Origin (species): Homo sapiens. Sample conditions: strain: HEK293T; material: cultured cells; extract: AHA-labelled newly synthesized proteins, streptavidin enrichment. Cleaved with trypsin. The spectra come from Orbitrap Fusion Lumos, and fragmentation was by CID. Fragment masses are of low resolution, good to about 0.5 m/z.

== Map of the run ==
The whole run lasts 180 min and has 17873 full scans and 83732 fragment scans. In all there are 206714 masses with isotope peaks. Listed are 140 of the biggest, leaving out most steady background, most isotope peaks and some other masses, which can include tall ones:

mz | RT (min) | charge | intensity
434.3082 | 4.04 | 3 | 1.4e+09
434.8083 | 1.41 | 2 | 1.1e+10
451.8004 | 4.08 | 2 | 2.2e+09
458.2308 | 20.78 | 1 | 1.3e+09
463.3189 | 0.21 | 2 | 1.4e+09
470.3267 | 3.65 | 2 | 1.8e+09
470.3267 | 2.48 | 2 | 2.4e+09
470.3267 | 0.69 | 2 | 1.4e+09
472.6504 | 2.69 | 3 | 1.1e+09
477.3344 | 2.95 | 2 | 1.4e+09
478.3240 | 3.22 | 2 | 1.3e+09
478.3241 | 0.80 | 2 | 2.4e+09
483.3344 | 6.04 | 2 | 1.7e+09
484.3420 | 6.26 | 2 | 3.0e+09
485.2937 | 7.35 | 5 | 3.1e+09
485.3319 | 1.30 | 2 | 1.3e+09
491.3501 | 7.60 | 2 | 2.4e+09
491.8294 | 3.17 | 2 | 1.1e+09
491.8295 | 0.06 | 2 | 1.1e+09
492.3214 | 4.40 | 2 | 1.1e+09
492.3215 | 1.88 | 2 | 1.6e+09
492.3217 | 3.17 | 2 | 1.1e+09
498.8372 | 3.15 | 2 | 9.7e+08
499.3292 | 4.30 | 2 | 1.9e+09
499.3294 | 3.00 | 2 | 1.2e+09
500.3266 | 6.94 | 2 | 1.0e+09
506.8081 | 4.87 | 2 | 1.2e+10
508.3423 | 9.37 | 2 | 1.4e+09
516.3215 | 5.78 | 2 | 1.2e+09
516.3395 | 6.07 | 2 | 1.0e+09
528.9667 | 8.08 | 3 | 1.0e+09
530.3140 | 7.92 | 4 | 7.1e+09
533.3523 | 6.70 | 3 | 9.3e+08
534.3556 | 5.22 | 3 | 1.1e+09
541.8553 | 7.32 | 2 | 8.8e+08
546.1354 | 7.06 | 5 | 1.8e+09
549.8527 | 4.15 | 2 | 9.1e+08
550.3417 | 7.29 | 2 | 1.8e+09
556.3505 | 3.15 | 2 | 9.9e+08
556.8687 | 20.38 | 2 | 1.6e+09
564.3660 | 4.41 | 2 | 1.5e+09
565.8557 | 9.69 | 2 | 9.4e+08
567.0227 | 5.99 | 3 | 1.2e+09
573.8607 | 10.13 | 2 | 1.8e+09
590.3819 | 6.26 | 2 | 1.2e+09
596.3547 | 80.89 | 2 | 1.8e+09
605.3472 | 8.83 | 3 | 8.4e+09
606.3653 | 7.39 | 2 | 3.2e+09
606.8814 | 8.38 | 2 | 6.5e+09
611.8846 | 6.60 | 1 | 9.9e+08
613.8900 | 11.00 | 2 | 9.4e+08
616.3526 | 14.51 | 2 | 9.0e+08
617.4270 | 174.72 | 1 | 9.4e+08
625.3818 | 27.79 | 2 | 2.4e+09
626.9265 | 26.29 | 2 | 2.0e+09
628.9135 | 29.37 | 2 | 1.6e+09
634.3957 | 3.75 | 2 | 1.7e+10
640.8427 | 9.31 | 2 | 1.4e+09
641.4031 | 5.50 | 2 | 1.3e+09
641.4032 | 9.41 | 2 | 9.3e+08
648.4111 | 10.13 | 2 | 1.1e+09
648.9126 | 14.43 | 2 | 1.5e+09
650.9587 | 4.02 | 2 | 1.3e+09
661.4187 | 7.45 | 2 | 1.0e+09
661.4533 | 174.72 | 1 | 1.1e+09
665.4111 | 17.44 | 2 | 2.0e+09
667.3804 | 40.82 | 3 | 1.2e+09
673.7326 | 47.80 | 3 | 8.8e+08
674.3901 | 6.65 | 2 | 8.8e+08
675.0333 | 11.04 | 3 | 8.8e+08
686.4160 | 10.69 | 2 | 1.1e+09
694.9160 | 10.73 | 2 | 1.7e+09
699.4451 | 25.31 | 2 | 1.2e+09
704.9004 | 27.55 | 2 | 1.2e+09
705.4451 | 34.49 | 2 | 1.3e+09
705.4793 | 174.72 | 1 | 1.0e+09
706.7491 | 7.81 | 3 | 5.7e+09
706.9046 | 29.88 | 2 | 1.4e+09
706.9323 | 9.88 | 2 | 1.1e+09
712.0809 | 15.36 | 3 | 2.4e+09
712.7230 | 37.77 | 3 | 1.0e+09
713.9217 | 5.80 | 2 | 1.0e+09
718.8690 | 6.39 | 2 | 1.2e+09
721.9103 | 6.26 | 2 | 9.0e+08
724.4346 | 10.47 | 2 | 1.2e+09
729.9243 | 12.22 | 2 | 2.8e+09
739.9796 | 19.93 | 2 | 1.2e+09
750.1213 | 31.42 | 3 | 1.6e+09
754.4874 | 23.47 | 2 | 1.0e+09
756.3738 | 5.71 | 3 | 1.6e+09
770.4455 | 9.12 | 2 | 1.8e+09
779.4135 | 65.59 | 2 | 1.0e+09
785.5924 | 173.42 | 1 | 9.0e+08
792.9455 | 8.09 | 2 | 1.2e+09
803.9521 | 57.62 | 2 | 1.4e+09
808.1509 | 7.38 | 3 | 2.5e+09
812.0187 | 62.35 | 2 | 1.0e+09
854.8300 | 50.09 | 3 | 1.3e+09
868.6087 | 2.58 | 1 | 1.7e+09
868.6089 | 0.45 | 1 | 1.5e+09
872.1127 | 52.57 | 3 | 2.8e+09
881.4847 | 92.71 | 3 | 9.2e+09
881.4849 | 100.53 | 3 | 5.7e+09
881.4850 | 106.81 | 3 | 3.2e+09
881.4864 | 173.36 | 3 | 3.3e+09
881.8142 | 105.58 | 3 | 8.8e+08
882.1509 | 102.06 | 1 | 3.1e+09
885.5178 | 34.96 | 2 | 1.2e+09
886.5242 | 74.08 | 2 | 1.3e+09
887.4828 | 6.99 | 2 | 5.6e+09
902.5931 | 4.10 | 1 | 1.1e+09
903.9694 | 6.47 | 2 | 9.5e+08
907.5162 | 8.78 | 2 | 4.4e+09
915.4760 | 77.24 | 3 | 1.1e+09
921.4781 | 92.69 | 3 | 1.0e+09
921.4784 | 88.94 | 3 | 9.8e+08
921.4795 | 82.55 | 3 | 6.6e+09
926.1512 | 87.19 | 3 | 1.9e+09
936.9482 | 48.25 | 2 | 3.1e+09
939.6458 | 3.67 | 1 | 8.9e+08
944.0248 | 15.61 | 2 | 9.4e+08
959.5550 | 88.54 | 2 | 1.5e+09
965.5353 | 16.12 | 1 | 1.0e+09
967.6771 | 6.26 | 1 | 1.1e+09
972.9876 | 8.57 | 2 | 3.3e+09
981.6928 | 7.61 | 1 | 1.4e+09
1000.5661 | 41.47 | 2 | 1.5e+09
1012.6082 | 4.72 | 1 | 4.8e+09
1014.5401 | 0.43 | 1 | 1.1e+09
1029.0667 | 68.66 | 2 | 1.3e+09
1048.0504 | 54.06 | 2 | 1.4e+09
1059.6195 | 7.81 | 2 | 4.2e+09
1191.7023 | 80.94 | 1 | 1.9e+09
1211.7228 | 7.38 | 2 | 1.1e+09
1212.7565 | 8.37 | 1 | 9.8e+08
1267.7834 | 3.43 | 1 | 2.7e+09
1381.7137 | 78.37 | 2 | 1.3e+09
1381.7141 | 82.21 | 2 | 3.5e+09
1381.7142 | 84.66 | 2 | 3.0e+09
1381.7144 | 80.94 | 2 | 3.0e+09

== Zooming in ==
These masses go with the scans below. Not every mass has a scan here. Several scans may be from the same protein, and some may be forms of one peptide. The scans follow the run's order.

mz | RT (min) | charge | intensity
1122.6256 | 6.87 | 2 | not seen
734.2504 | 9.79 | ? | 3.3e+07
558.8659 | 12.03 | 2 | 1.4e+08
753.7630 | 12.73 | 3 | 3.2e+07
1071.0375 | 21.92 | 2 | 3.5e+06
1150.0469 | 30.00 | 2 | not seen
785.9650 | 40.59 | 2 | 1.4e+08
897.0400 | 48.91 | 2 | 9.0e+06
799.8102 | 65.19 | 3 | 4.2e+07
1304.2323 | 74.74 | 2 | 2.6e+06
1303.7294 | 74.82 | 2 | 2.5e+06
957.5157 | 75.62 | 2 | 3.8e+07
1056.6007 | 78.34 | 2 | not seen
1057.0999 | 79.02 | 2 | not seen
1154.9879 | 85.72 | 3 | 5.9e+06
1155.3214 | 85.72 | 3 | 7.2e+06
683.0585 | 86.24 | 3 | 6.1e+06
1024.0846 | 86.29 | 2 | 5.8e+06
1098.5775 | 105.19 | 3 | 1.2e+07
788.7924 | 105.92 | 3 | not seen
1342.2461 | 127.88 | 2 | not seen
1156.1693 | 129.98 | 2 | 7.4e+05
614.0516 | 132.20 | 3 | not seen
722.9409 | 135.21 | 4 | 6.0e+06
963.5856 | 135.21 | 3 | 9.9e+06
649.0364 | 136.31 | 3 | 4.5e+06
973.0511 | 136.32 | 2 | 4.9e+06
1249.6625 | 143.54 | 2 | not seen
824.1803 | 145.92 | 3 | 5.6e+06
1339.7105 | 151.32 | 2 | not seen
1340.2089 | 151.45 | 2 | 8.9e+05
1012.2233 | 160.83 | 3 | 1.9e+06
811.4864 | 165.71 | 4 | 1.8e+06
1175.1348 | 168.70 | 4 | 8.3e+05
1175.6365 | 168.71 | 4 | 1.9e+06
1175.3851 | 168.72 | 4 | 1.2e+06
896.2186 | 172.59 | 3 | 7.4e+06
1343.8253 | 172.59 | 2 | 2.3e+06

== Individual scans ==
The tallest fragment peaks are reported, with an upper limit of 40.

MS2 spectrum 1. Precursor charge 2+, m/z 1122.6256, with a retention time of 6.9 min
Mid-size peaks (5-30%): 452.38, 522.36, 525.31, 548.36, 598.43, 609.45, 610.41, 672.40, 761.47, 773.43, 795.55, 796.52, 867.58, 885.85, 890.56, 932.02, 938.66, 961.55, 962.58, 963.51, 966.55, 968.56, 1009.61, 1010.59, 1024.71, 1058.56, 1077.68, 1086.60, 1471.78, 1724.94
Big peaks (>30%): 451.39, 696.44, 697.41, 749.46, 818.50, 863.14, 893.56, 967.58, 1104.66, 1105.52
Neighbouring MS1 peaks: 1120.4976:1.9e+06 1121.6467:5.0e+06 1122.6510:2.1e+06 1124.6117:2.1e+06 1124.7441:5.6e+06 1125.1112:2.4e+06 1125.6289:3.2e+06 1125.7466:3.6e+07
Best hit: [TMTpro]-SGAPPPSGSAVSTAPQPK[TMTpro] - 0.40
Protein: SRSF protein kinase 1 (SRPK1, Q96SB4), if the peptide is right
Matched peaks: y1 at 451.39, y2 at 548.36, y4 at 773.43, y15 at 1724.94, y15++ at 863.14, b14 at 1471.78, b5-H2O at 696.44, y1 isotope at 452.38

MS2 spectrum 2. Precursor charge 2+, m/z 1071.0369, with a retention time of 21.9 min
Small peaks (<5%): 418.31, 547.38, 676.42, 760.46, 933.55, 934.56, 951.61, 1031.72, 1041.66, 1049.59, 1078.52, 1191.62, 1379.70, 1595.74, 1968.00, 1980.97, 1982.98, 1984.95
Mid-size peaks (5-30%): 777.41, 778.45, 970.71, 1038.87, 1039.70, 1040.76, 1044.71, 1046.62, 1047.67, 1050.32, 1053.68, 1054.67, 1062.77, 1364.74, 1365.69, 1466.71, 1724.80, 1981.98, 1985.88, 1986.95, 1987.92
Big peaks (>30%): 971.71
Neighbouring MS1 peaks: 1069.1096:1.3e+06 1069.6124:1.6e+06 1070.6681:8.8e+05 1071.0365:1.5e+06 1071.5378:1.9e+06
Best hit: [TMTpro]-LEESSTIGQDQTLMER - 0.90
Protein: SRSF protein kinase 1 (SRPK1, Q96SB4)
Matched peaks: y6 at 777.41, b1 at 418.31, b2 at 547.38, b3 at 676.42, b6 at 951.61, b10 at 1364.74, y6-NH3 at 760.46, b6-H2O at 933.55, b6-NH3 at 934.56, b7-H2O at 1046.62, b7-NH3 at 1047.67

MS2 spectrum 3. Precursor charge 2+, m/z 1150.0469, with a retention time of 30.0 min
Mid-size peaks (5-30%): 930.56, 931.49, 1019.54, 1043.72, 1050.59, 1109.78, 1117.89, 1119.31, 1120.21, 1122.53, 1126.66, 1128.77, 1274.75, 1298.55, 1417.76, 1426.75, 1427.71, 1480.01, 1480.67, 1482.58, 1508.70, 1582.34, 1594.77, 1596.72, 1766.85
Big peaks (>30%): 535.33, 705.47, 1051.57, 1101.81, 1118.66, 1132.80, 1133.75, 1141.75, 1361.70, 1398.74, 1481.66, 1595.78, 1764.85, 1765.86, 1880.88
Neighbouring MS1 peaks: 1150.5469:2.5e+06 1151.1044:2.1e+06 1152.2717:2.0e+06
Best hit: [TMTpro]-DDGISFSNQTGPAWAGSER - 0.90
Protein: Eukaryotic translation initiation factor 2 subunit 2 (EIF2S2, P20042)
Matched peaks: y9 at 930.56, y17 at 1764.85, b2 at 535.33, b11 at 1426.75, b8-H2O at 1122.53, b4 or y6 at 705.47, y15 or b13 at 1594.77, b11 isotope at 1427.71

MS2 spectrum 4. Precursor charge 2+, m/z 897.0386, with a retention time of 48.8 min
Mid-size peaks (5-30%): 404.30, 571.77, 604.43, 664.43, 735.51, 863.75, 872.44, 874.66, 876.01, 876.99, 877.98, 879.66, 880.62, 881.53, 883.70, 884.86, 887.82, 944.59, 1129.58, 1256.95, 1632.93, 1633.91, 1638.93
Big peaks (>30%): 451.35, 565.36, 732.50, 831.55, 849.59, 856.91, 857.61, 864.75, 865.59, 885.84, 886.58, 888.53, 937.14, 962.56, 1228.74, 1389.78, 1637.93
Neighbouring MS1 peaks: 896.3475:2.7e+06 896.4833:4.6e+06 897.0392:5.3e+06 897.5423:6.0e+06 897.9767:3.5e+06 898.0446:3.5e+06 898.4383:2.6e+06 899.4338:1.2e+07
Best hit: [TMTpro]-VAEQVLNAVNK[TMTpro] - 0.99
Protein: Retinoid-inducible serine carboxypeptidase (SCPEP1, Q9HB40)
Matched peaks: y1 at 451.35, y2 at 565.36, y3 at 664.43, y4 at 735.51, y5 at 849.59, y6 at 962.56, y10 at 1389.78, b1 at 404.30, b3 at 604.43, b4 at 732.50, b5 at 831.55, b6 at 944.59, b8 at 1129.58, b9 at 1228.74, precursor-H2O++ at 888.53

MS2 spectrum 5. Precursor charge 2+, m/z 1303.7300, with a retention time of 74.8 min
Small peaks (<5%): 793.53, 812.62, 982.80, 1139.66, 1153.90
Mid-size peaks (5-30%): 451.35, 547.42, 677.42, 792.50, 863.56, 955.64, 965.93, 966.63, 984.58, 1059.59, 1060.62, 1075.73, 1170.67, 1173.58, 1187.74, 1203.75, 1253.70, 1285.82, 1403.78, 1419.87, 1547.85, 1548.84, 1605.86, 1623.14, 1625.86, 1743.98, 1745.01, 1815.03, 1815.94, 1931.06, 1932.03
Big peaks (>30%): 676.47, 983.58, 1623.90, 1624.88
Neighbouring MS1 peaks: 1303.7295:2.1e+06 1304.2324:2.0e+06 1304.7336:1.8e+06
Best hit: [TMTpro]-IEEPPIPPLEQPVAPEDK[TMTpro] - 0.90
Protein: (E3-independent) E2 ubiquitin-conjugating enzyme (UBE2O, Q9C0C9)
Matched peaks: y1 at 451.35, y4 at 792.50, y5 at 863.56, y7 at 1059.59, y8 at 1187.74, y12 at 1623.90, y12++ at 812.62, y15 at 1931.06, y15++ at 965.93, b2 at 547.42, b3 at 676.47, b6 at 983.58, b10 at 1419.87, b11 at 1547.85, b13 at 1743.98, b14 at 1815.03, y8-NH3 at 1170.67, y12-H2O at 1605.86, a6 at 955.64, y4 isotope at 793.53, b6 isotope at 984.58, y7 isotope at 1060.62, b11 isotope at 1548.84, y12 isotope at 1624.88, b13 isotope at 1745.01, b14 isotope at 1815.94, y15 isotope at 1932.03

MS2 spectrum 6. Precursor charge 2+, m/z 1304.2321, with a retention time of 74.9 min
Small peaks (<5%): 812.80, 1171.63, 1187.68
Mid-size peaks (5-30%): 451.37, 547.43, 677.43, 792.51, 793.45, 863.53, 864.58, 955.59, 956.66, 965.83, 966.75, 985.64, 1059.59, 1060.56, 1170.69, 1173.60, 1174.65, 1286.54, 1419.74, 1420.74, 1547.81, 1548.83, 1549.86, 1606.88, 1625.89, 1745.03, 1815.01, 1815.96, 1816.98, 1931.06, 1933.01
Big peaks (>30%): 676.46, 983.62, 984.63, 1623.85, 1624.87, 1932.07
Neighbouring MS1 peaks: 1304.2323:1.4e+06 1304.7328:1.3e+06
Best hit: [TMTpro]-IEEPPIPPLEQPVAPEDK[TMTpro] via the M+1 peak - 0.80; else [TMTpro]-IEEPPIPPLEQ[Deamidated]PVAPEDK[TMTpro] - 0.10
A deamidated peptide is hard to tell from a heavier isotope of the unmodified one.
Protein: (E3-independent) E2 ubiquitin-conjugating enzyme (UBE2O, Q9C0C9)
Matched peaks, assuming the first: y1 at 451.37, y4 at 792.51, y5 at 863.53, y7 at 1059.59, y8 at 1187.68, y12 at 1623.85, y12++ at 812.80, y15 at 1931.06, b2 at 547.43, b3 at 676.46, b6 at 983.62, b10 at 1419.74, b11 at 1547.81, b14 at 1815.01, y8-NH3 at 1170.69, y12-NH3 at 1606.88, a6 at 955.59, y4 isotope at 793.45, y5 isotope at 864.58, b6 isotope at 984.63, y7 isotope at 1060.56, y8-NH3 isotope at 1171.63

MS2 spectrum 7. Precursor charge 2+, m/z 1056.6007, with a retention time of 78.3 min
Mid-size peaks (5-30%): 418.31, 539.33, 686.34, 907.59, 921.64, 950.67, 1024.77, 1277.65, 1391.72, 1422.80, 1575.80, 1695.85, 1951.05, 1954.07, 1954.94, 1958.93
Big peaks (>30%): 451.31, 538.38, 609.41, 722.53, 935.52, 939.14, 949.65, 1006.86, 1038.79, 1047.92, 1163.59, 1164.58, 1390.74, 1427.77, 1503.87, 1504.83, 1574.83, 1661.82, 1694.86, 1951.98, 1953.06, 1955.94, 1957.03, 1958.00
Best hit: [TMTpro]-IGNTGGMLDNILASK[TMTpro] - 0.99
Protein: ATP-citrate synthase (ACLY, P53396)
Matched peaks: y1 at 451.31, y2 at 538.38, y3 at 609.41, y4 at 722.53, y6 at 949.65, y11 at 1422.80, y14 at 1694.86, b1 at 418.31, b7 at 935.52, b9 at 1163.59, b10 at 1277.65, b11 at 1390.74, b12 at 1503.87, b13 at 1574.83, b14 at 1661.82, a7 at 907.59, precursor-H2O++ at 1047.92, y2 isotope at 539.33, y6 isotope at 950.67, b9 isotope at 1164.58, b11 isotope at 1391.72, b12 isotope at 1504.83, b13 isotope at 1575.80, y14 isotope at 1695.85

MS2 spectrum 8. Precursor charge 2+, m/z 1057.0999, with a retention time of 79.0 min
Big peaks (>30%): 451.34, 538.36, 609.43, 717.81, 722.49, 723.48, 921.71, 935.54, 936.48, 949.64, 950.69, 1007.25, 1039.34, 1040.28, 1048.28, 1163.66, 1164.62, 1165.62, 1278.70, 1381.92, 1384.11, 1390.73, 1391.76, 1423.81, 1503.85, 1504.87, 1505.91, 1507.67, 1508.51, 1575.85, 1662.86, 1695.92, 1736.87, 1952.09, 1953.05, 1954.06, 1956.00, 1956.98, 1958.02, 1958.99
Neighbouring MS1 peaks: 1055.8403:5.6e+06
Against scan 7, the neutral mass is about 1.00 Da heavier. Recurring here: scan 7's b7, b9, y1, y2, y3 and y4.
Best hit: [TMTpro]-IGNTGGMLDN[Deamidated]ILASK[TMTpro] - 0.85
Protein: ATP-citrate synthase (ACLY, P53396)
Matched peaks: y1 at 451.34, y2 at 538.36, y3 at 609.43, y4 at 722.49, y11 at 1423.81, y14 at 1695.92, b7 at 935.54, b9 at 1163.66, b10 at 1278.70, b11 at 1391.76, b12 at 1504.87, b13 at 1575.85, b14 at 1662.86, precursor-H2O++ at 1048.28, b12 isotope at 1505.91

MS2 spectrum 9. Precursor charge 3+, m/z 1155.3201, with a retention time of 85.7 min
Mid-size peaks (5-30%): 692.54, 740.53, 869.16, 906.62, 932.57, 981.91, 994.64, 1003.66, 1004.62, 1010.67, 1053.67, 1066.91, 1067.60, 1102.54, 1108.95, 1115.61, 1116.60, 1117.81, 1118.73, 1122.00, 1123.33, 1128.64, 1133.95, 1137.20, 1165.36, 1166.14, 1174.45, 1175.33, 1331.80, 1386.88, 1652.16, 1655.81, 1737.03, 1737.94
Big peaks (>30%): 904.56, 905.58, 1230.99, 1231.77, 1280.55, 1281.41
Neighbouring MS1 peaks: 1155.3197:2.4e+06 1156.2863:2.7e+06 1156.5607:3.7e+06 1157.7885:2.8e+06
Best hit: [TMTpro]-TGVK[TMTpro]PDASDQEPEGLTLLVPDIQK[TMTpro] via the M+1 peak - 0.75; else [TMTpro]-TGVK[TMTpro]PDASDQ[Deamidated]EPEGLTLLVPDIQK[TMTpro] - 0.05
A deamidated peptide is hard to tell from a heavier isotope of the unmodified one.
Protein: Dual E2 ubiquitin-conjugating enzyme/E3 ubiquitin-protein ligase BIRC6 (BIRC6, Q9NR09)
Matched peaks, assuming the first: y3 at 692.54, y5 at 904.56, y6 at 1003.66, y7 at 1116.60, b4 at 994.64, b9++ at 740.53, b11 at 1737.03, b11++ at 869.16, b13++ at 981.91, b14++ at 1010.67, b15++ at 1066.91, b16++ at 1117.81, b17++ at 1174.45, b18++ at 1230.99, b19++ at 1280.55, b17-H2O++ at 1165.36, y5 isotope at 905.58, y6 isotope at 1004.62, b11 isotope at 1737.94

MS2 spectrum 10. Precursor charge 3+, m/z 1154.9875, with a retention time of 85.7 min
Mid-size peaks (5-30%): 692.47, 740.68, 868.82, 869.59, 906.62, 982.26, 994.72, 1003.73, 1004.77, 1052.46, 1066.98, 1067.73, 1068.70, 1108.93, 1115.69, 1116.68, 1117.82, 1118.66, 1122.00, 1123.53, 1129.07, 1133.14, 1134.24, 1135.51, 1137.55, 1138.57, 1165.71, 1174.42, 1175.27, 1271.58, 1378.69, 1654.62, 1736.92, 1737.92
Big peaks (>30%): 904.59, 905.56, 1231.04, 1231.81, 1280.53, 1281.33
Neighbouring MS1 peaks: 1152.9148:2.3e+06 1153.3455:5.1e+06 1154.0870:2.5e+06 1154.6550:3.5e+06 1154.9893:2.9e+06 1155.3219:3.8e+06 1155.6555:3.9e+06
Best hit: [TMTpro]-TGVK[TMTpro]PDASDQEPEGLTLLVPDIQK[TMTpro] - 0.90
Protein: Dual E2 ubiquitin-conjugating enzyme/E3 ubiquitin-protein ligase BIRC6 (BIRC6, Q9NR09)
Matched peaks: y3 at 692.47, y5 at 904.59, y6 at 1003.73, y7 at 1116.68, y18++ at 1129.07, b4 at 994.72, b9++ at 740.68, b11 at 1736.92, b13++ at 982.26, b15++ at 1066.98, b16++ at 1117.82, b17++ at 1174.42, b18++ at 1231.04, b19++ at 1280.53, y5 isotope at 905.56, y6 isotope at 1004.77, b11 isotope at 1737.92

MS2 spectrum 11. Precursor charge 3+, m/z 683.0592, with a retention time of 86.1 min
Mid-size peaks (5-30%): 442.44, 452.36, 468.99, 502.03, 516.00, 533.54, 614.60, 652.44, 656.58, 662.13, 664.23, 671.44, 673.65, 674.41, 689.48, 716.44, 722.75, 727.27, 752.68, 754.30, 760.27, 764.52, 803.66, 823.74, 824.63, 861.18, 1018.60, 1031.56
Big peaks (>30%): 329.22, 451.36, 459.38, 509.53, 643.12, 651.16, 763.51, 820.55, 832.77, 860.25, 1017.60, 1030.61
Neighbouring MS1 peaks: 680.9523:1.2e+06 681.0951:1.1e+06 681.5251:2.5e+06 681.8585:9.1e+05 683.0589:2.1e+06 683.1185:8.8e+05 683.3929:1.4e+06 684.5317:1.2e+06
Best hit: [TMTpro]-FDPVGPLPGPNPILPGR - 0.99
Protein: F-box only protein 7 (FBXO7, Q9Y3I1)
Matched peaks: y3 at 329.22, y4 at 442.44, y6 at 652.44, y10 at 1017.60, y10++ at 509.53, y12++ at 614.60, y13++ at 643.12, b3 at 664.23, b4 at 763.51, b5 at 820.55, b6++ at 459.38, b7 at 1030.61, b7++ at 516.00, b13++ at 803.66, b14++ at 860.25, b11-H2O++ at 689.48, b4 isotope at 764.52, y10 isotope at 1018.60, b7 isotope at 1031.56

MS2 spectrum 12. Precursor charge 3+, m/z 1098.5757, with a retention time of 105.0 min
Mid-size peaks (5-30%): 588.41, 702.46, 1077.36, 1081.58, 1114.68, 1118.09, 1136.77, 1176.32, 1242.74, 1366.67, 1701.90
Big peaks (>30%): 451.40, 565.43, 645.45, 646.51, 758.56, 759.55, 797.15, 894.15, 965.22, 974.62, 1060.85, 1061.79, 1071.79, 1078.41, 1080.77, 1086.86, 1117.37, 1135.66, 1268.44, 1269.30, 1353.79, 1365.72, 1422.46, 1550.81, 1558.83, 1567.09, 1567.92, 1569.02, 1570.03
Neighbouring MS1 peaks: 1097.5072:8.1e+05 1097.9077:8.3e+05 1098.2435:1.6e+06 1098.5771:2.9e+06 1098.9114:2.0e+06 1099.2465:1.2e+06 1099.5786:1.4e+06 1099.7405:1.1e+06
Best hit: [TMTpro]-GLLGLPEEETELDN[Deamidated]LTEFNTAHNK[TMTpro] - 0.20; else [TMTpro]-GLLGLPEEETELDNLTEFNTAHNK[TMTpro] via the M+1 peak - 0.15; else [TMTpro]-GLLGLPEEETELDNLTEFN[Deamidated]TAHNK[TMTpro] - 0.05
Protein: Nuclear inhibitor of protein phosphatase 1 (PPP1R8, Q12972), if the peptide is right
Matched peaks, assuming the first: y1 at 451.40, y2 at 565.43, y3 at 702.46, y7 at 1135.66, y9 at 1365.72, y19++ at 1268.44, y21++ at 1353.79, b3 at 588.41, b4 at 645.45, b5 at 758.56, b9 at 1242.74, b15++ at 965.22, b23++ at 1422.46, b5 isotope at 759.55, y7 isotope at 1136.77, y9 isotope at 1366.67

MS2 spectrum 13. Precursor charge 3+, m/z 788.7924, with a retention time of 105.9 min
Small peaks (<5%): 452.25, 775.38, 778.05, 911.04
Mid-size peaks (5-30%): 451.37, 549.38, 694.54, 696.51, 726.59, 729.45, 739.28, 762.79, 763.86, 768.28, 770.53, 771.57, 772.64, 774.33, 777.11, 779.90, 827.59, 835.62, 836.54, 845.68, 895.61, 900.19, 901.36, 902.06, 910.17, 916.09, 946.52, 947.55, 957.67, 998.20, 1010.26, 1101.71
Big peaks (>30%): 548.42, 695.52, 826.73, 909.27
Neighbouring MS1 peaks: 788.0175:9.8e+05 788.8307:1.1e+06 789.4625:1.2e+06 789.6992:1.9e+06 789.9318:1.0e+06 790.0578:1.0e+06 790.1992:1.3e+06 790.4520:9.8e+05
Best hit: [TMTpro]-LEPQELSPLSATVFPK[TMTpro] - 0.99
Protein: GON-4-like protein (GON4L, Q3T8J9) (or a close relative)
Matched peaks: y1 at 451.37, y2 at 548.42, y3 at 695.52, y5 at 895.61, b4 at 772.64, b7 at 1101.71, b13++ at 835.62, b14++ at 909.27, b15++ at 957.67, b11-H2O++ at 726.59, b12-H2O++ at 777.11, b13-H2O++ at 826.73, y14-NH3++ or b5 at 901.36, y1 isotope at 452.25, y2 isotope at 549.38, y3 isotope at 696.51

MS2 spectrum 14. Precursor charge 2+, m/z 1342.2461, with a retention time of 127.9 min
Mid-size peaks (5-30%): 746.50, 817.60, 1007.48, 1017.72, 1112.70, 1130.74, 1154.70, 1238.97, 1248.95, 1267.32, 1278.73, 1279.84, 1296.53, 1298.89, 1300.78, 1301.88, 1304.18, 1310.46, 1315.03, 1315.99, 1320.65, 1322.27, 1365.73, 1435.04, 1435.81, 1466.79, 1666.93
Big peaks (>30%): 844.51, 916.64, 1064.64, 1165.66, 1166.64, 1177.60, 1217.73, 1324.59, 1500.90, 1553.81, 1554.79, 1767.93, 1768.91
Best hit: [TMTpro]-LAQEAVTLSTSLPLSSSSSVFVR - 0.90
Protein: Dual E2 ubiquitin-conjugating enzyme/E3 ubiquitin-protein ligase BIRC6 (BIRC6, Q9NR09)
Matched peaks: y11 at 1165.66, y12 at 1278.73, y13 at 1365.73, y14 at 1466.79, y15 at 1553.81, y16 at 1666.93, y17 at 1767.93, b4 at 746.50, b5 at 817.60, b6 at 916.64, b7 at 1017.72, b8 at 1130.74, b9 at 1217.73, b8-H2O at 1112.70, b10-H2O at 1300.78, b12-H2O at 1500.90, y11 isotope at 1166.64, b10-H2O isotope at 1301.88, y15 isotope at 1554.79, y17 isotope at 1768.91

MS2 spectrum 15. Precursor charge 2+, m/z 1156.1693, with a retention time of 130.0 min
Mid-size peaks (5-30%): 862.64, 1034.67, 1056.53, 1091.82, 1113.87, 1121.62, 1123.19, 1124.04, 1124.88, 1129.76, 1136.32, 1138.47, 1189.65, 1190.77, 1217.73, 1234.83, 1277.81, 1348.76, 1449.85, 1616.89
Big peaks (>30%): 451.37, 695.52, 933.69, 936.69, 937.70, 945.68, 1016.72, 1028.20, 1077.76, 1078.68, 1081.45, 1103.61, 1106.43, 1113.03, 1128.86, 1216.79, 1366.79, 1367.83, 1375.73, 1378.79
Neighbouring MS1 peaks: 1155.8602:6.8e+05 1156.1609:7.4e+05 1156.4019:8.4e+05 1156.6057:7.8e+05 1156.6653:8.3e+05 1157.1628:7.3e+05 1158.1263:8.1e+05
Best hit: [TMTpro]-EMALLATSLPEGIMVK[TMTpro] - 0.90
Protein: (E3-independent) E2 ubiquitin-conjugating enzyme (UBE2O, Q9C0C9)
Matched peaks: y1 at 451.37, y7 at 1077.76, y8 at 1190.77, y9 at 1277.81, y10 at 1378.79, y11 at 1449.85, b5 at 862.64, b6 at 933.69, b7 at 1034.67, b8 at 1121.62, b9 at 1234.83, b7-H2O at 1016.72, b9-H2O at 1216.79, y7 isotope at 1078.68, b9-H2O isotope at 1217.73

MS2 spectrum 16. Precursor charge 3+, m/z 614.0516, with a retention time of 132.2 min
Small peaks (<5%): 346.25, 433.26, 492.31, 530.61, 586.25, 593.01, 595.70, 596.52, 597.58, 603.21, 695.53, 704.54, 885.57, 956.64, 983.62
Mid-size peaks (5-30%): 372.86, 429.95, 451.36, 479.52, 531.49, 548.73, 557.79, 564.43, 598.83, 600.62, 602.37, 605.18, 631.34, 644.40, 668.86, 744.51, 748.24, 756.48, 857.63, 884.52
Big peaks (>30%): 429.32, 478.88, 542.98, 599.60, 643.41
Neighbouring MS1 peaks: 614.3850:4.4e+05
Best hit: [TMTpro]-LVNILVQLPLSGNR - 0.90
Protein: Dual E2 ubiquitin-conjugating enzyme/E3 ubiquitin-protein ligase BIRC6 (BIRC6, Q9NR09)
Matched peaks: y3 at 346.25, y4 at 433.26, y6 at 643.41, y7 at 756.48, y8 at 884.52, y9 at 983.62, y9++ at 492.31, y11++ at 605.18, b3 at 631.34, b4 at 744.51, b4++ at 372.86, b5 at 857.63, b5++ at 429.32, b6 at 956.64, b6++ at 478.88, b7++ at 542.98, b8++ at 599.60, b10++ at 704.54, b11++ at 748.24, b10-H2O++ at 695.53, y6 isotope at 644.40, y8 isotope at 885.57

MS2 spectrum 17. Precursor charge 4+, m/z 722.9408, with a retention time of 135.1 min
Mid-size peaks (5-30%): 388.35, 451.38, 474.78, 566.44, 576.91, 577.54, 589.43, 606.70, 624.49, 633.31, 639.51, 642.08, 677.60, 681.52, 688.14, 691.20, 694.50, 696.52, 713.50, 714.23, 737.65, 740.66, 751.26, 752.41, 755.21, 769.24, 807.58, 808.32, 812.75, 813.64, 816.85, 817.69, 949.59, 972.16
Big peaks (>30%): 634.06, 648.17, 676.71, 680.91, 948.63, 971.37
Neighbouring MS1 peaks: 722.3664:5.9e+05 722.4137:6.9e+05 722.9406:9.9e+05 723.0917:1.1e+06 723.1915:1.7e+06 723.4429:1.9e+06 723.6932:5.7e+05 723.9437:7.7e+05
Best hit: [TMTpro]-IFSSVQWLSGVK[TMTpro]PVLSTK[TMTpro] - 0.99
Protein: (E3-independent) E2 ubiquitin-conjugating enzyme (UBE2O, Q9C0C9)
Matched peaks: y1 at 451.38, y3 at 639.51, y6 at 948.63, y7++ at 691.20, y9++ at 769.24, y10++ at 812.75, y12+++ at 642.08, b9++ at 676.71, b11++ at 755.21, b12++ at 971.37, a3 at 624.49, y8++ or y15-H2O+++ at 740.66, y6 isotope at 949.59

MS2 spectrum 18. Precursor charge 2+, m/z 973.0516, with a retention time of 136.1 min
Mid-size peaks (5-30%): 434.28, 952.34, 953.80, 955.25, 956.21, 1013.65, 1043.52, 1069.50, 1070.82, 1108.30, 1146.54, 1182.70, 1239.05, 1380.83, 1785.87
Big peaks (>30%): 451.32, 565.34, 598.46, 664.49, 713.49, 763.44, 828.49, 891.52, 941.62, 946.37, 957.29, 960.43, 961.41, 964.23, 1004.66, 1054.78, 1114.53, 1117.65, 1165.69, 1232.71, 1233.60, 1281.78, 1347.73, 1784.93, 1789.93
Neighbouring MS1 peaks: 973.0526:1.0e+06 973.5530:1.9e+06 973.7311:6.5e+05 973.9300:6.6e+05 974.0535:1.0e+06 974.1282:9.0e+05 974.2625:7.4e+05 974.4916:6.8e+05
Best hit: [TMTpro]-EMVVQLLDDFK[TMTpro] - 0.99
Protein: SRSF protein kinase 1 (SRPK1, Q96SB4)
Matched peaks: y1 at 451.32, y2 at 598.46, y3 at 713.49, y4 at 828.49, y5 at 941.62, y6 at 1054.78, y7 at 1182.70, y8 at 1281.78, y9 at 1380.83, b1 at 434.28, b2 at 565.34, b3 at 664.49, b4 at 763.44, b5 at 891.52, b6 at 1004.66, b7 at 1117.65, b8 at 1232.71, b9 at 1347.73, precursor-H2O++ at 964.23, b8 isotope at 1233.60

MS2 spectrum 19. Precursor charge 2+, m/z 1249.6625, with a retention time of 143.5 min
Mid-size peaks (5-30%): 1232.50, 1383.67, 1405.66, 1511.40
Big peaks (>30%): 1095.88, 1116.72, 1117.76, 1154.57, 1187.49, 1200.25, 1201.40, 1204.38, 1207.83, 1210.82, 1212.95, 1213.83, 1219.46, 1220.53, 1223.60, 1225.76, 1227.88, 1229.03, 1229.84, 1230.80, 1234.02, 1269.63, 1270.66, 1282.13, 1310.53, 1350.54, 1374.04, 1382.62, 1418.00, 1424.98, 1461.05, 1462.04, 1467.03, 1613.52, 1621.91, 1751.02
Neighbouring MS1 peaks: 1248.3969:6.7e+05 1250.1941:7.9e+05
Best hit: [TMTpro]-EEADEYIDIGALNGIFVLGR - 0.60
Protein: ATP-citrate synthase (ACLY, P53396), if the peptide is right
Matched peaks: y11 at 1116.72, y12 at 1229.84, b7 at 1154.57, b8 at 1269.63, b9 at 1382.62, b9 isotope at 1383.67

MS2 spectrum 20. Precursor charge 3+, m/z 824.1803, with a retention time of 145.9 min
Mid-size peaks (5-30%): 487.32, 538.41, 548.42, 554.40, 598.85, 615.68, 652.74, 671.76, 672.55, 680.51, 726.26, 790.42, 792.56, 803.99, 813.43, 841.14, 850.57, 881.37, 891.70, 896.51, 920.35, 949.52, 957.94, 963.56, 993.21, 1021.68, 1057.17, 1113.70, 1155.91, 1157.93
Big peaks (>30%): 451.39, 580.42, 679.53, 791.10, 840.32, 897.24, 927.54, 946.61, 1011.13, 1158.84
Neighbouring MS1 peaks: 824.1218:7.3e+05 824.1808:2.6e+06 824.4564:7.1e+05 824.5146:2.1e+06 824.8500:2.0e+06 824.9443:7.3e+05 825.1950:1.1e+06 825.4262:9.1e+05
Best hit: [TMTpro]-LK[TMTpro]PWGLFEVLVEK[TMTpro] - 0.99
Protein: SRSF protein kinase 1 (SRPK1, Q96SB4)
Matched peaks: y1 at 451.39, y2 at 580.42, y3 at 679.53, y4 at 792.56, y5 at 891.70, b2 at 850.57, b6++ at 652.74, b7++ at 726.26, b8++ at 790.42, b9++ at 840.32, b10++ at 896.51, y3 isotope at 680.51

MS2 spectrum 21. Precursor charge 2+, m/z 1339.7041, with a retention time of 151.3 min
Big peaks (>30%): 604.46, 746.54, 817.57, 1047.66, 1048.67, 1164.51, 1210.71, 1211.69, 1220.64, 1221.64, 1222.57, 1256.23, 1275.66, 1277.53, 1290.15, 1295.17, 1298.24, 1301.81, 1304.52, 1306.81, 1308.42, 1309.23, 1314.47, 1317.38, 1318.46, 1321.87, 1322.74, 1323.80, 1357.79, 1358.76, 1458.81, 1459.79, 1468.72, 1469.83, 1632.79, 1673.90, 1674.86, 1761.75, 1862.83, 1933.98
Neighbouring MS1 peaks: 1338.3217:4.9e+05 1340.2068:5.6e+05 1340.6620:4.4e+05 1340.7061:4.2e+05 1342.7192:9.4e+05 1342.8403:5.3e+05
Best hit: [TMTpro]-SVLAAATEYFTPLLSGQFSESR - 0.90
Protein: Kelch-like protein 11 (KLHL11, Q9NVR0)
Matched peaks: y11 at 1220.64, y12 at 1321.87, y13 at 1468.72, b3 at 604.46, b5 at 746.54, b6 at 817.57, b8 at 1047.66, b9 at 1210.71, b10 at 1357.79, b11 at 1458.81, b8 isotope at 1048.67, y12 isotope at 1322.74, b10 isotope at 1358.76

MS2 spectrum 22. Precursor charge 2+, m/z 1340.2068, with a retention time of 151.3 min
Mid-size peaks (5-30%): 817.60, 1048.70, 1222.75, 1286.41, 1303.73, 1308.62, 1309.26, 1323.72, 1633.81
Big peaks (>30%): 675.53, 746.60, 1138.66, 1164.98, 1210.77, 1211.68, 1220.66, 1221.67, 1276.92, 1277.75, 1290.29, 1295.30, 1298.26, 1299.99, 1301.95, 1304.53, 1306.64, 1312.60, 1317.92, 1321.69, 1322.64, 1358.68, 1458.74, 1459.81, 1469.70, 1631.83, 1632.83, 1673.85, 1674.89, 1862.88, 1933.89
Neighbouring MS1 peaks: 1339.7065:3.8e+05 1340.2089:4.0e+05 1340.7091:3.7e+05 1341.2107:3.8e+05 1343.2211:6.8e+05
Best hit: [TMTpro]-SVLAAATEYFTPLLSGQFSESR via the M+1 peak - 0.75; else [TMTpro]-SVLAAATEYFTPLLSGQ[Deamidated]FSESR - 0.15
A deamidated peptide is hard to tell from a heavier isotope of the unmodified one.
Protein: Kelch-like protein 11 (KLHL11, Q9NVR0)
Matched peaks, assuming the first: y11 at 1220.66, y12 at 1321.69, y14 at 1631.83, b4 at 675.53, b5 at 746.60, b6 at 817.60, b9 at 1210.77, b11 at 1458.74, y12-H2O at 1303.73, b9 isotope at 1211.68

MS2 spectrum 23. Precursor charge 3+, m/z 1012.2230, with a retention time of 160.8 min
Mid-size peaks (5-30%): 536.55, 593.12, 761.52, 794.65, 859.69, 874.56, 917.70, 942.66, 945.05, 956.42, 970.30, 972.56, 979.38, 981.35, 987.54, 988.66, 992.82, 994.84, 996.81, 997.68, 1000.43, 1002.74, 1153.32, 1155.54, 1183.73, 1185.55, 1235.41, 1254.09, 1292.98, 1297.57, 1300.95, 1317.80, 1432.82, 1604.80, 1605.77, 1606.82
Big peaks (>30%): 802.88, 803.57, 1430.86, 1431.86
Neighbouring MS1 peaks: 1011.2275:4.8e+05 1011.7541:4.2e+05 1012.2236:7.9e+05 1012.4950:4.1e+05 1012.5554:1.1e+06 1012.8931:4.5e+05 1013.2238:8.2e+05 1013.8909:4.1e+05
Best hit: [TMTpro]-LETLLQSIDLPPLNSANNAQYFLR - 0.90
Protein: Dual E2 ubiquitin-conjugating enzyme/E3 ubiquitin-protein ligase BIRC6 (BIRC6, Q9NR09)
Matched peaks: y10 at 1183.73, y11 at 1297.57, y14 at 1604.80, y14++ at 802.88, y15++ at 859.69, b4 at 761.52, b5 at 874.56, b6 at 1002.74, b9 at 1317.80, b15++ at 970.30, b21++ at 1300.95, b14-H2O++ at 917.70, b16-H2O++ at 996.81, b10 or b23++ at 1430.86

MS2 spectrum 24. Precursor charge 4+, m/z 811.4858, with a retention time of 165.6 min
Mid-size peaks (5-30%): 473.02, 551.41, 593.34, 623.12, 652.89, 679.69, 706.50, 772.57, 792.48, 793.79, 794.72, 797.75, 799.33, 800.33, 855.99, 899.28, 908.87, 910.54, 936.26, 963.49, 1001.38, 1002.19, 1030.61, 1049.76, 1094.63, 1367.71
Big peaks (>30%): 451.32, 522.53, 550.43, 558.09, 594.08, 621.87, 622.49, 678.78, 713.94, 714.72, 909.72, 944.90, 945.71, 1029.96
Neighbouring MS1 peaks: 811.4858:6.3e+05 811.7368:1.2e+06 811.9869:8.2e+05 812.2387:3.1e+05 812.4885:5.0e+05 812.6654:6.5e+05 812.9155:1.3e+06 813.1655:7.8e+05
Best hit: [TMTpro]-LSTGPALVAAGLAPAEVVVATVASSGVVK[TMTpro] - 0.90
Protein: Myocardin-related transcription factor A (MRTFA, Q969V6)
Matched peaks: y1 at 451.32, y2 at 550.43, y4 at 706.50, y5 at 793.79, y16++ at 908.87, y17++ at 944.90, y18++ at 1001.38, y19++ at 1029.96, b7++ at 473.02, b8++ at 522.53, b9++ at 558.09, y2 isotope at 551.41

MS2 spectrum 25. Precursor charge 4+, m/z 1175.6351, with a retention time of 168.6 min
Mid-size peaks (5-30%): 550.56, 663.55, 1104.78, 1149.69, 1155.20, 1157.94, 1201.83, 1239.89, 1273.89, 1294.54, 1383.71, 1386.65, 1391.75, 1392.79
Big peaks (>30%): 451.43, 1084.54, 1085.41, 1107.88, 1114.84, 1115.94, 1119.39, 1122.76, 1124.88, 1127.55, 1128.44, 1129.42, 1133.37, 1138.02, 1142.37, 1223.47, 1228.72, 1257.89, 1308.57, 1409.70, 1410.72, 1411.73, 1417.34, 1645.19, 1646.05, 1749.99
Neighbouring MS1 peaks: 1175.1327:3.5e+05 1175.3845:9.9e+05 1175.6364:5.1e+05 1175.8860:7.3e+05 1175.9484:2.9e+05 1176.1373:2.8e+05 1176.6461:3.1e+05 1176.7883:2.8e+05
Best hit: [TMTpro]-SLLSTGDENSTPGDTFGEMVTSPLTQLTLQASPLQILVK[TMTpro] via the M+2 peak - 0.80
Protein: Myocardin-related transcription factor A (MRTFA, Q969V6), if the peptide is right
Matched peaks: y1 at 451.43, y2 at 550.56, y3 at 663.55, y7 at 1114.84, y8 at 1201.83, y17++ at 1084.54, y23++ at 1386.65, y28++ at 1645.19, b8 at 1107.88, b10 at 1308.57, b11 at 1409.70, b19++ at 1122.76, b11-H2O at 1391.75, b11-NH3 at 1392.79, y7 isotope at 1115.94, b11 isotope at 1410.72

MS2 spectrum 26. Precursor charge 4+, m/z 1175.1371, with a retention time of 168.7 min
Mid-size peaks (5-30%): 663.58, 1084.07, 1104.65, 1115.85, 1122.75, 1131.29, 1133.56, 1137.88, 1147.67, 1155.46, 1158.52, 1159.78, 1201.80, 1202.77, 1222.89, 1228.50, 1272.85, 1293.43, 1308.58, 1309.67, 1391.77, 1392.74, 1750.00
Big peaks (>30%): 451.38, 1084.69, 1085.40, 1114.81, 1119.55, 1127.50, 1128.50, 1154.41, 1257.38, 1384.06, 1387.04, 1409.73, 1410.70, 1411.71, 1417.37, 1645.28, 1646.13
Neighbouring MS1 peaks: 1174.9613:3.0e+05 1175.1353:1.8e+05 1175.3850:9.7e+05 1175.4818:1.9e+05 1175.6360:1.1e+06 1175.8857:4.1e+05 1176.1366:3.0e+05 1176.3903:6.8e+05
Best hit: [TMTpro]-SLLSTGDENSTPGDTFGEMVTSPLTQLTLQASPLQILVK[TMTpro] - 0.90
Protein: Myocardin-related transcription factor A (MRTFA, Q969V6)
Matched peaks: y1 at 451.38, y3 at 663.58, y7 at 1114.81, y8 at 1201.80, y9 at 1272.85, y17++ at 1084.07, y21++ at 1293.43, y28++ at 1645.28, b10 at 1308.58, b11 at 1409.73, b19++ at 1122.75, b21++ at 1222.89, b11-H2O at 1391.77, b22-H2O++ at 1257.38, y7 isotope at 1115.85, y8 isotope at 1202.77, b10 isotope at 1309.67, b11 isotope at 1410.70

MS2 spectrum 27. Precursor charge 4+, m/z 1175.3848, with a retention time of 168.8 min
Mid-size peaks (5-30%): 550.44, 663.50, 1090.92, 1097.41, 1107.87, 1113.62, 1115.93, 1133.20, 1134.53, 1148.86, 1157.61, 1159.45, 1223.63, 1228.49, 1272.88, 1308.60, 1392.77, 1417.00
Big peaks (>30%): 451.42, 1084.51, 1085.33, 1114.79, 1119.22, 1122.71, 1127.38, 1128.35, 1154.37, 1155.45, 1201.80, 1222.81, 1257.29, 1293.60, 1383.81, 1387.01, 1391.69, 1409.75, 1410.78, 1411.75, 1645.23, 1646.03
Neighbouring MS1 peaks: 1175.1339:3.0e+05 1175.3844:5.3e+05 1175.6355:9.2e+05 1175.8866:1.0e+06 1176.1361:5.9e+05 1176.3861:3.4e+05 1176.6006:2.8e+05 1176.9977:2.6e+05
Best hit: [TMTpro]-SLLSTGDENSTPGDTFGEMVTSPLTQLTLQASPLQILVK[TMTpro] via the M+1 peak - 0.80
Protein: Myocardin-related transcription factor A (MRTFA, Q969V6), if the peptide is right
Matched peaks: y1 at 451.42, y2 at 550.44, y3 at 663.50, y7 at 1114.79, y8 at 1201.80, y9 at 1272.88, y21++ at 1293.60, y28++ at 1645.23, b10 at 1308.60, b11 at 1409.75, b19++ at 1122.71, b21++ at 1222.81, b11-H2O at 1391.69, b19-H2O++ at 1113.62, b22-H2O++ at 1257.29, y7 isotope at 1115.93, b11-H2O isotope at 1392.77, b11 isotope at 1410.78

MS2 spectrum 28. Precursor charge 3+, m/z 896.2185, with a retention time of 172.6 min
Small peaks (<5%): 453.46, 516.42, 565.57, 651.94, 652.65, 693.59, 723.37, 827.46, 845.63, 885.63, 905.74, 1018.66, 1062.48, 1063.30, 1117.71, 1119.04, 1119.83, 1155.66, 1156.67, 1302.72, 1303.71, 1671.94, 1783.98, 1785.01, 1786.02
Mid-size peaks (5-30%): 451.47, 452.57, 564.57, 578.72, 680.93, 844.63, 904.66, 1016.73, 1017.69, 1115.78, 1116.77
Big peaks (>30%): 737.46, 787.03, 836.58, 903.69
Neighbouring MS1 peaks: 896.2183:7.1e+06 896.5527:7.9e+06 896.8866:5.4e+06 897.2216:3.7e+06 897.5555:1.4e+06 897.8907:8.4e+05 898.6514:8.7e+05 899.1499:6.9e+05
Best hit: [TMTpro]-QALNLPDVFGLVVLPLELK[TMTpro] - 0.99
Protein: F-box only protein 7 (FBXO7, Q9Y3I1)
Matched peaks: y1 at 451.47, y2 at 564.57, y3 at 693.59, y5 at 903.69, y6 at 1016.73, y7 at 1115.78, b5 at 844.63, b8 at 1155.66, b9 at 1302.72, b9++ at 651.94, b14 at 1783.98, b17++ at 1062.48, y5-H2O at 885.63, y2 isotope at 565.57, b5 isotope at 845.63, y5 isotope at 904.66, y6 isotope at 1017.69, y7 isotope at 1116.77, b8 isotope at 1156.67

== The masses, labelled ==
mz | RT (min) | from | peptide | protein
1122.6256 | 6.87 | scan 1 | [TMTpro]-SGAPPPSGSAVSTAPQPK[TMTpro] (only a guess) | SRPK1, if the peptide is right
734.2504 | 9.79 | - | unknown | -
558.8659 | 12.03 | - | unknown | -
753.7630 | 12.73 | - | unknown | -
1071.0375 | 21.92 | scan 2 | [TMTpro]-LEESSTIGQDQTLMER | SRPK1
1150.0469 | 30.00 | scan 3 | [TMTpro]-DDGISFSNQTGPAWAGSER | EIF2S2
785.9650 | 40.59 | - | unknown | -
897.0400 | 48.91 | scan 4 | [TMTpro]-VAEQVLNAVNK[TMTpro] | SCPEP1
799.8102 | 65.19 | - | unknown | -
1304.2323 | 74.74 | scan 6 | [TMTpro]-IEEPPIPPLEQPVAPEDK[TMTpro] via the M+1 peak (uncertain) | UBE2O
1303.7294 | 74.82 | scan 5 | [TMTpro]-IEEPPIPPLEQPVAPEDK[TMTpro] | UBE2O
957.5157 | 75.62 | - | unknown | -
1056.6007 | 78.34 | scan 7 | [TMTpro]-IGNTGGMLDNILASK[TMTpro] | ACLY
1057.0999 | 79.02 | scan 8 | [TMTpro]-IGNTGGMLDN[Deamidated]ILASK[TMTpro] | ACLY
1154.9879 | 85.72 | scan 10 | [TMTpro]-TGVK[TMTpro]PDASDQEPEGLTLLVPDIQK[TMTpro] | BIRC6
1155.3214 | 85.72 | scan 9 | [TMTpro]-TGVK[TMTpro]PDASDQEPEGLTLLVPDIQK[TMTpro] via the M+1 peak (uncertain) | BIRC6
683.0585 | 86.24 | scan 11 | [TMTpro]-FDPVGPLPGPNPILPGR | FBXO7
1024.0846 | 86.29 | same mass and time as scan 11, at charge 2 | [TMTpro]-FDPVGPLPGPNPILPGR | FBXO7
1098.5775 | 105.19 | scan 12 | [TMTpro]-GLLGLPEEETELDN[Deamidated]LTEFNTAHNK[TMTpro] (only a guess) | PPP1R8, if the peptide is right
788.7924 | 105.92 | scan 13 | [TMTpro]-LEPQELSPLSATVFPK[TMTpro] | GON4L (or a close relative)
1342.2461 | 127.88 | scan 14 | [TMTpro]-LAQEAVTLSTSLPLSSSSSVFVR | BIRC6
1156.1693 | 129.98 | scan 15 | [TMTpro]-EMALLATSLPEGIMVK[TMTpro] | UBE2O
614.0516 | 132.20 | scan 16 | [TMTpro]-LVNILVQLPLSGNR | BIRC6
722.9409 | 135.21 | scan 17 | [TMTpro]-IFSSVQWLSGVK[TMTpro]PVLSTK[TMTpro] | UBE2O
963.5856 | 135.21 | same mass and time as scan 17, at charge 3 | [TMTpro]-IFSSVQWLSGVK[TMTpro]PVLSTK[TMTpro] | UBE2O
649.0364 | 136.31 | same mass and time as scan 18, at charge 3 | [TMTpro]-EMVVQLLDDFK[TMTpro] | SRPK1
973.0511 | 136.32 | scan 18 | [TMTpro]-EMVVQLLDDFK[TMTpro] | SRPK1
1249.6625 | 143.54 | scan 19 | [TMTpro]-EEADEYIDIGALNGIFVLGR (uncertain) | ACLY, if the peptide is right
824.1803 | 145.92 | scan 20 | [TMTpro]-LK[TMTpro]PWGLFEVLVEK[TMTpro] | SRPK1
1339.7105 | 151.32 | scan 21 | [TMTpro]-SVLAAATEYFTPLLSGQFSESR | KLHL11
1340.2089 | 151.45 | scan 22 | [TMTpro]-SVLAAATEYFTPLLSGQFSESR via the M+1 peak (uncertain) | KLHL11
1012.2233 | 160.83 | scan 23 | [TMTpro]-LETLLQSIDLPPLNSANNAQYFLR | BIRC6
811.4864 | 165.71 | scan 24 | [TMTpro]-LSTGPALVAAGLAPAEVVVATVASSGVVK[TMTpro] | MRTFA
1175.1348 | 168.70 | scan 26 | [TMTpro]-SLLSTGDENSTPGDTFGEMVTSPLTQLTLQASPLQILVK[TMTpro] | MRTFA
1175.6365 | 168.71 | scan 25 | [TMTpro]-SLLSTGDENSTPGDTFGEMVTSPLTQLTLQASPLQILVK[TMTpro] via the M+2 peak (uncertain) | MRTFA, if the peptide is right
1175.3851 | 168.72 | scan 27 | [TMTpro]-SLLSTGDENSTPGDTFGEMVTSPLTQLTLQASPLQILVK[TMTpro] via the M+1 peak (uncertain) | MRTFA, if the peptide is right
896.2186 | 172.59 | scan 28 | [TMTpro]-QALNLPDVFGLVVLPLELK[TMTpro] | FBXO7
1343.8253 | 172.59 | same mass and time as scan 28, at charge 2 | [TMTpro]-QALNLPDVFGLVVLPLELK[TMTpro] | FBXO7

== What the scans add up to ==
- Scans 2, 18 and 20: 3 peptides of SRSF protein kinase 1 (SRPK1, Q96SB4). These scans cover residues 142-152, 330-345 and 603-615 of its 655 residues. Scan 1 may belong here too.
- Scans 5, 6, 15 and 17: 3 peptides of (E3-independent) E2 ubiquitin-conjugating enzyme (UBE2O, Q9C0C9). These scans cover residues 272-289, 755-772 and 961-976 of its 1292 residues.
- Scans 9, 10, 14, 16 and 23: 4 peptides of Dual E2 ubiquitin-conjugating enzyme/E3 ubiquitin-protein ligase BIRC6 (BIRC6, Q9NR09). These scans cover residues 1935-1958, 2925-2938, 4460-4483 and 4578-4600 of its 4857 residues.
- Scans 11 and 28: 2 peptides of F-box only protein 7 (FBXO7, Q9Y3I1). These scans cover residues 322-340 and 482-498 of its 522 residues.
- Scans 24 and 26: 2 peptides of Myocardin-related transcription factor A (MRTFA, Q969V6). These scans cover residues 415-443 and 461-499 of its 931 residues. Scans 25 and 27 may belong here too.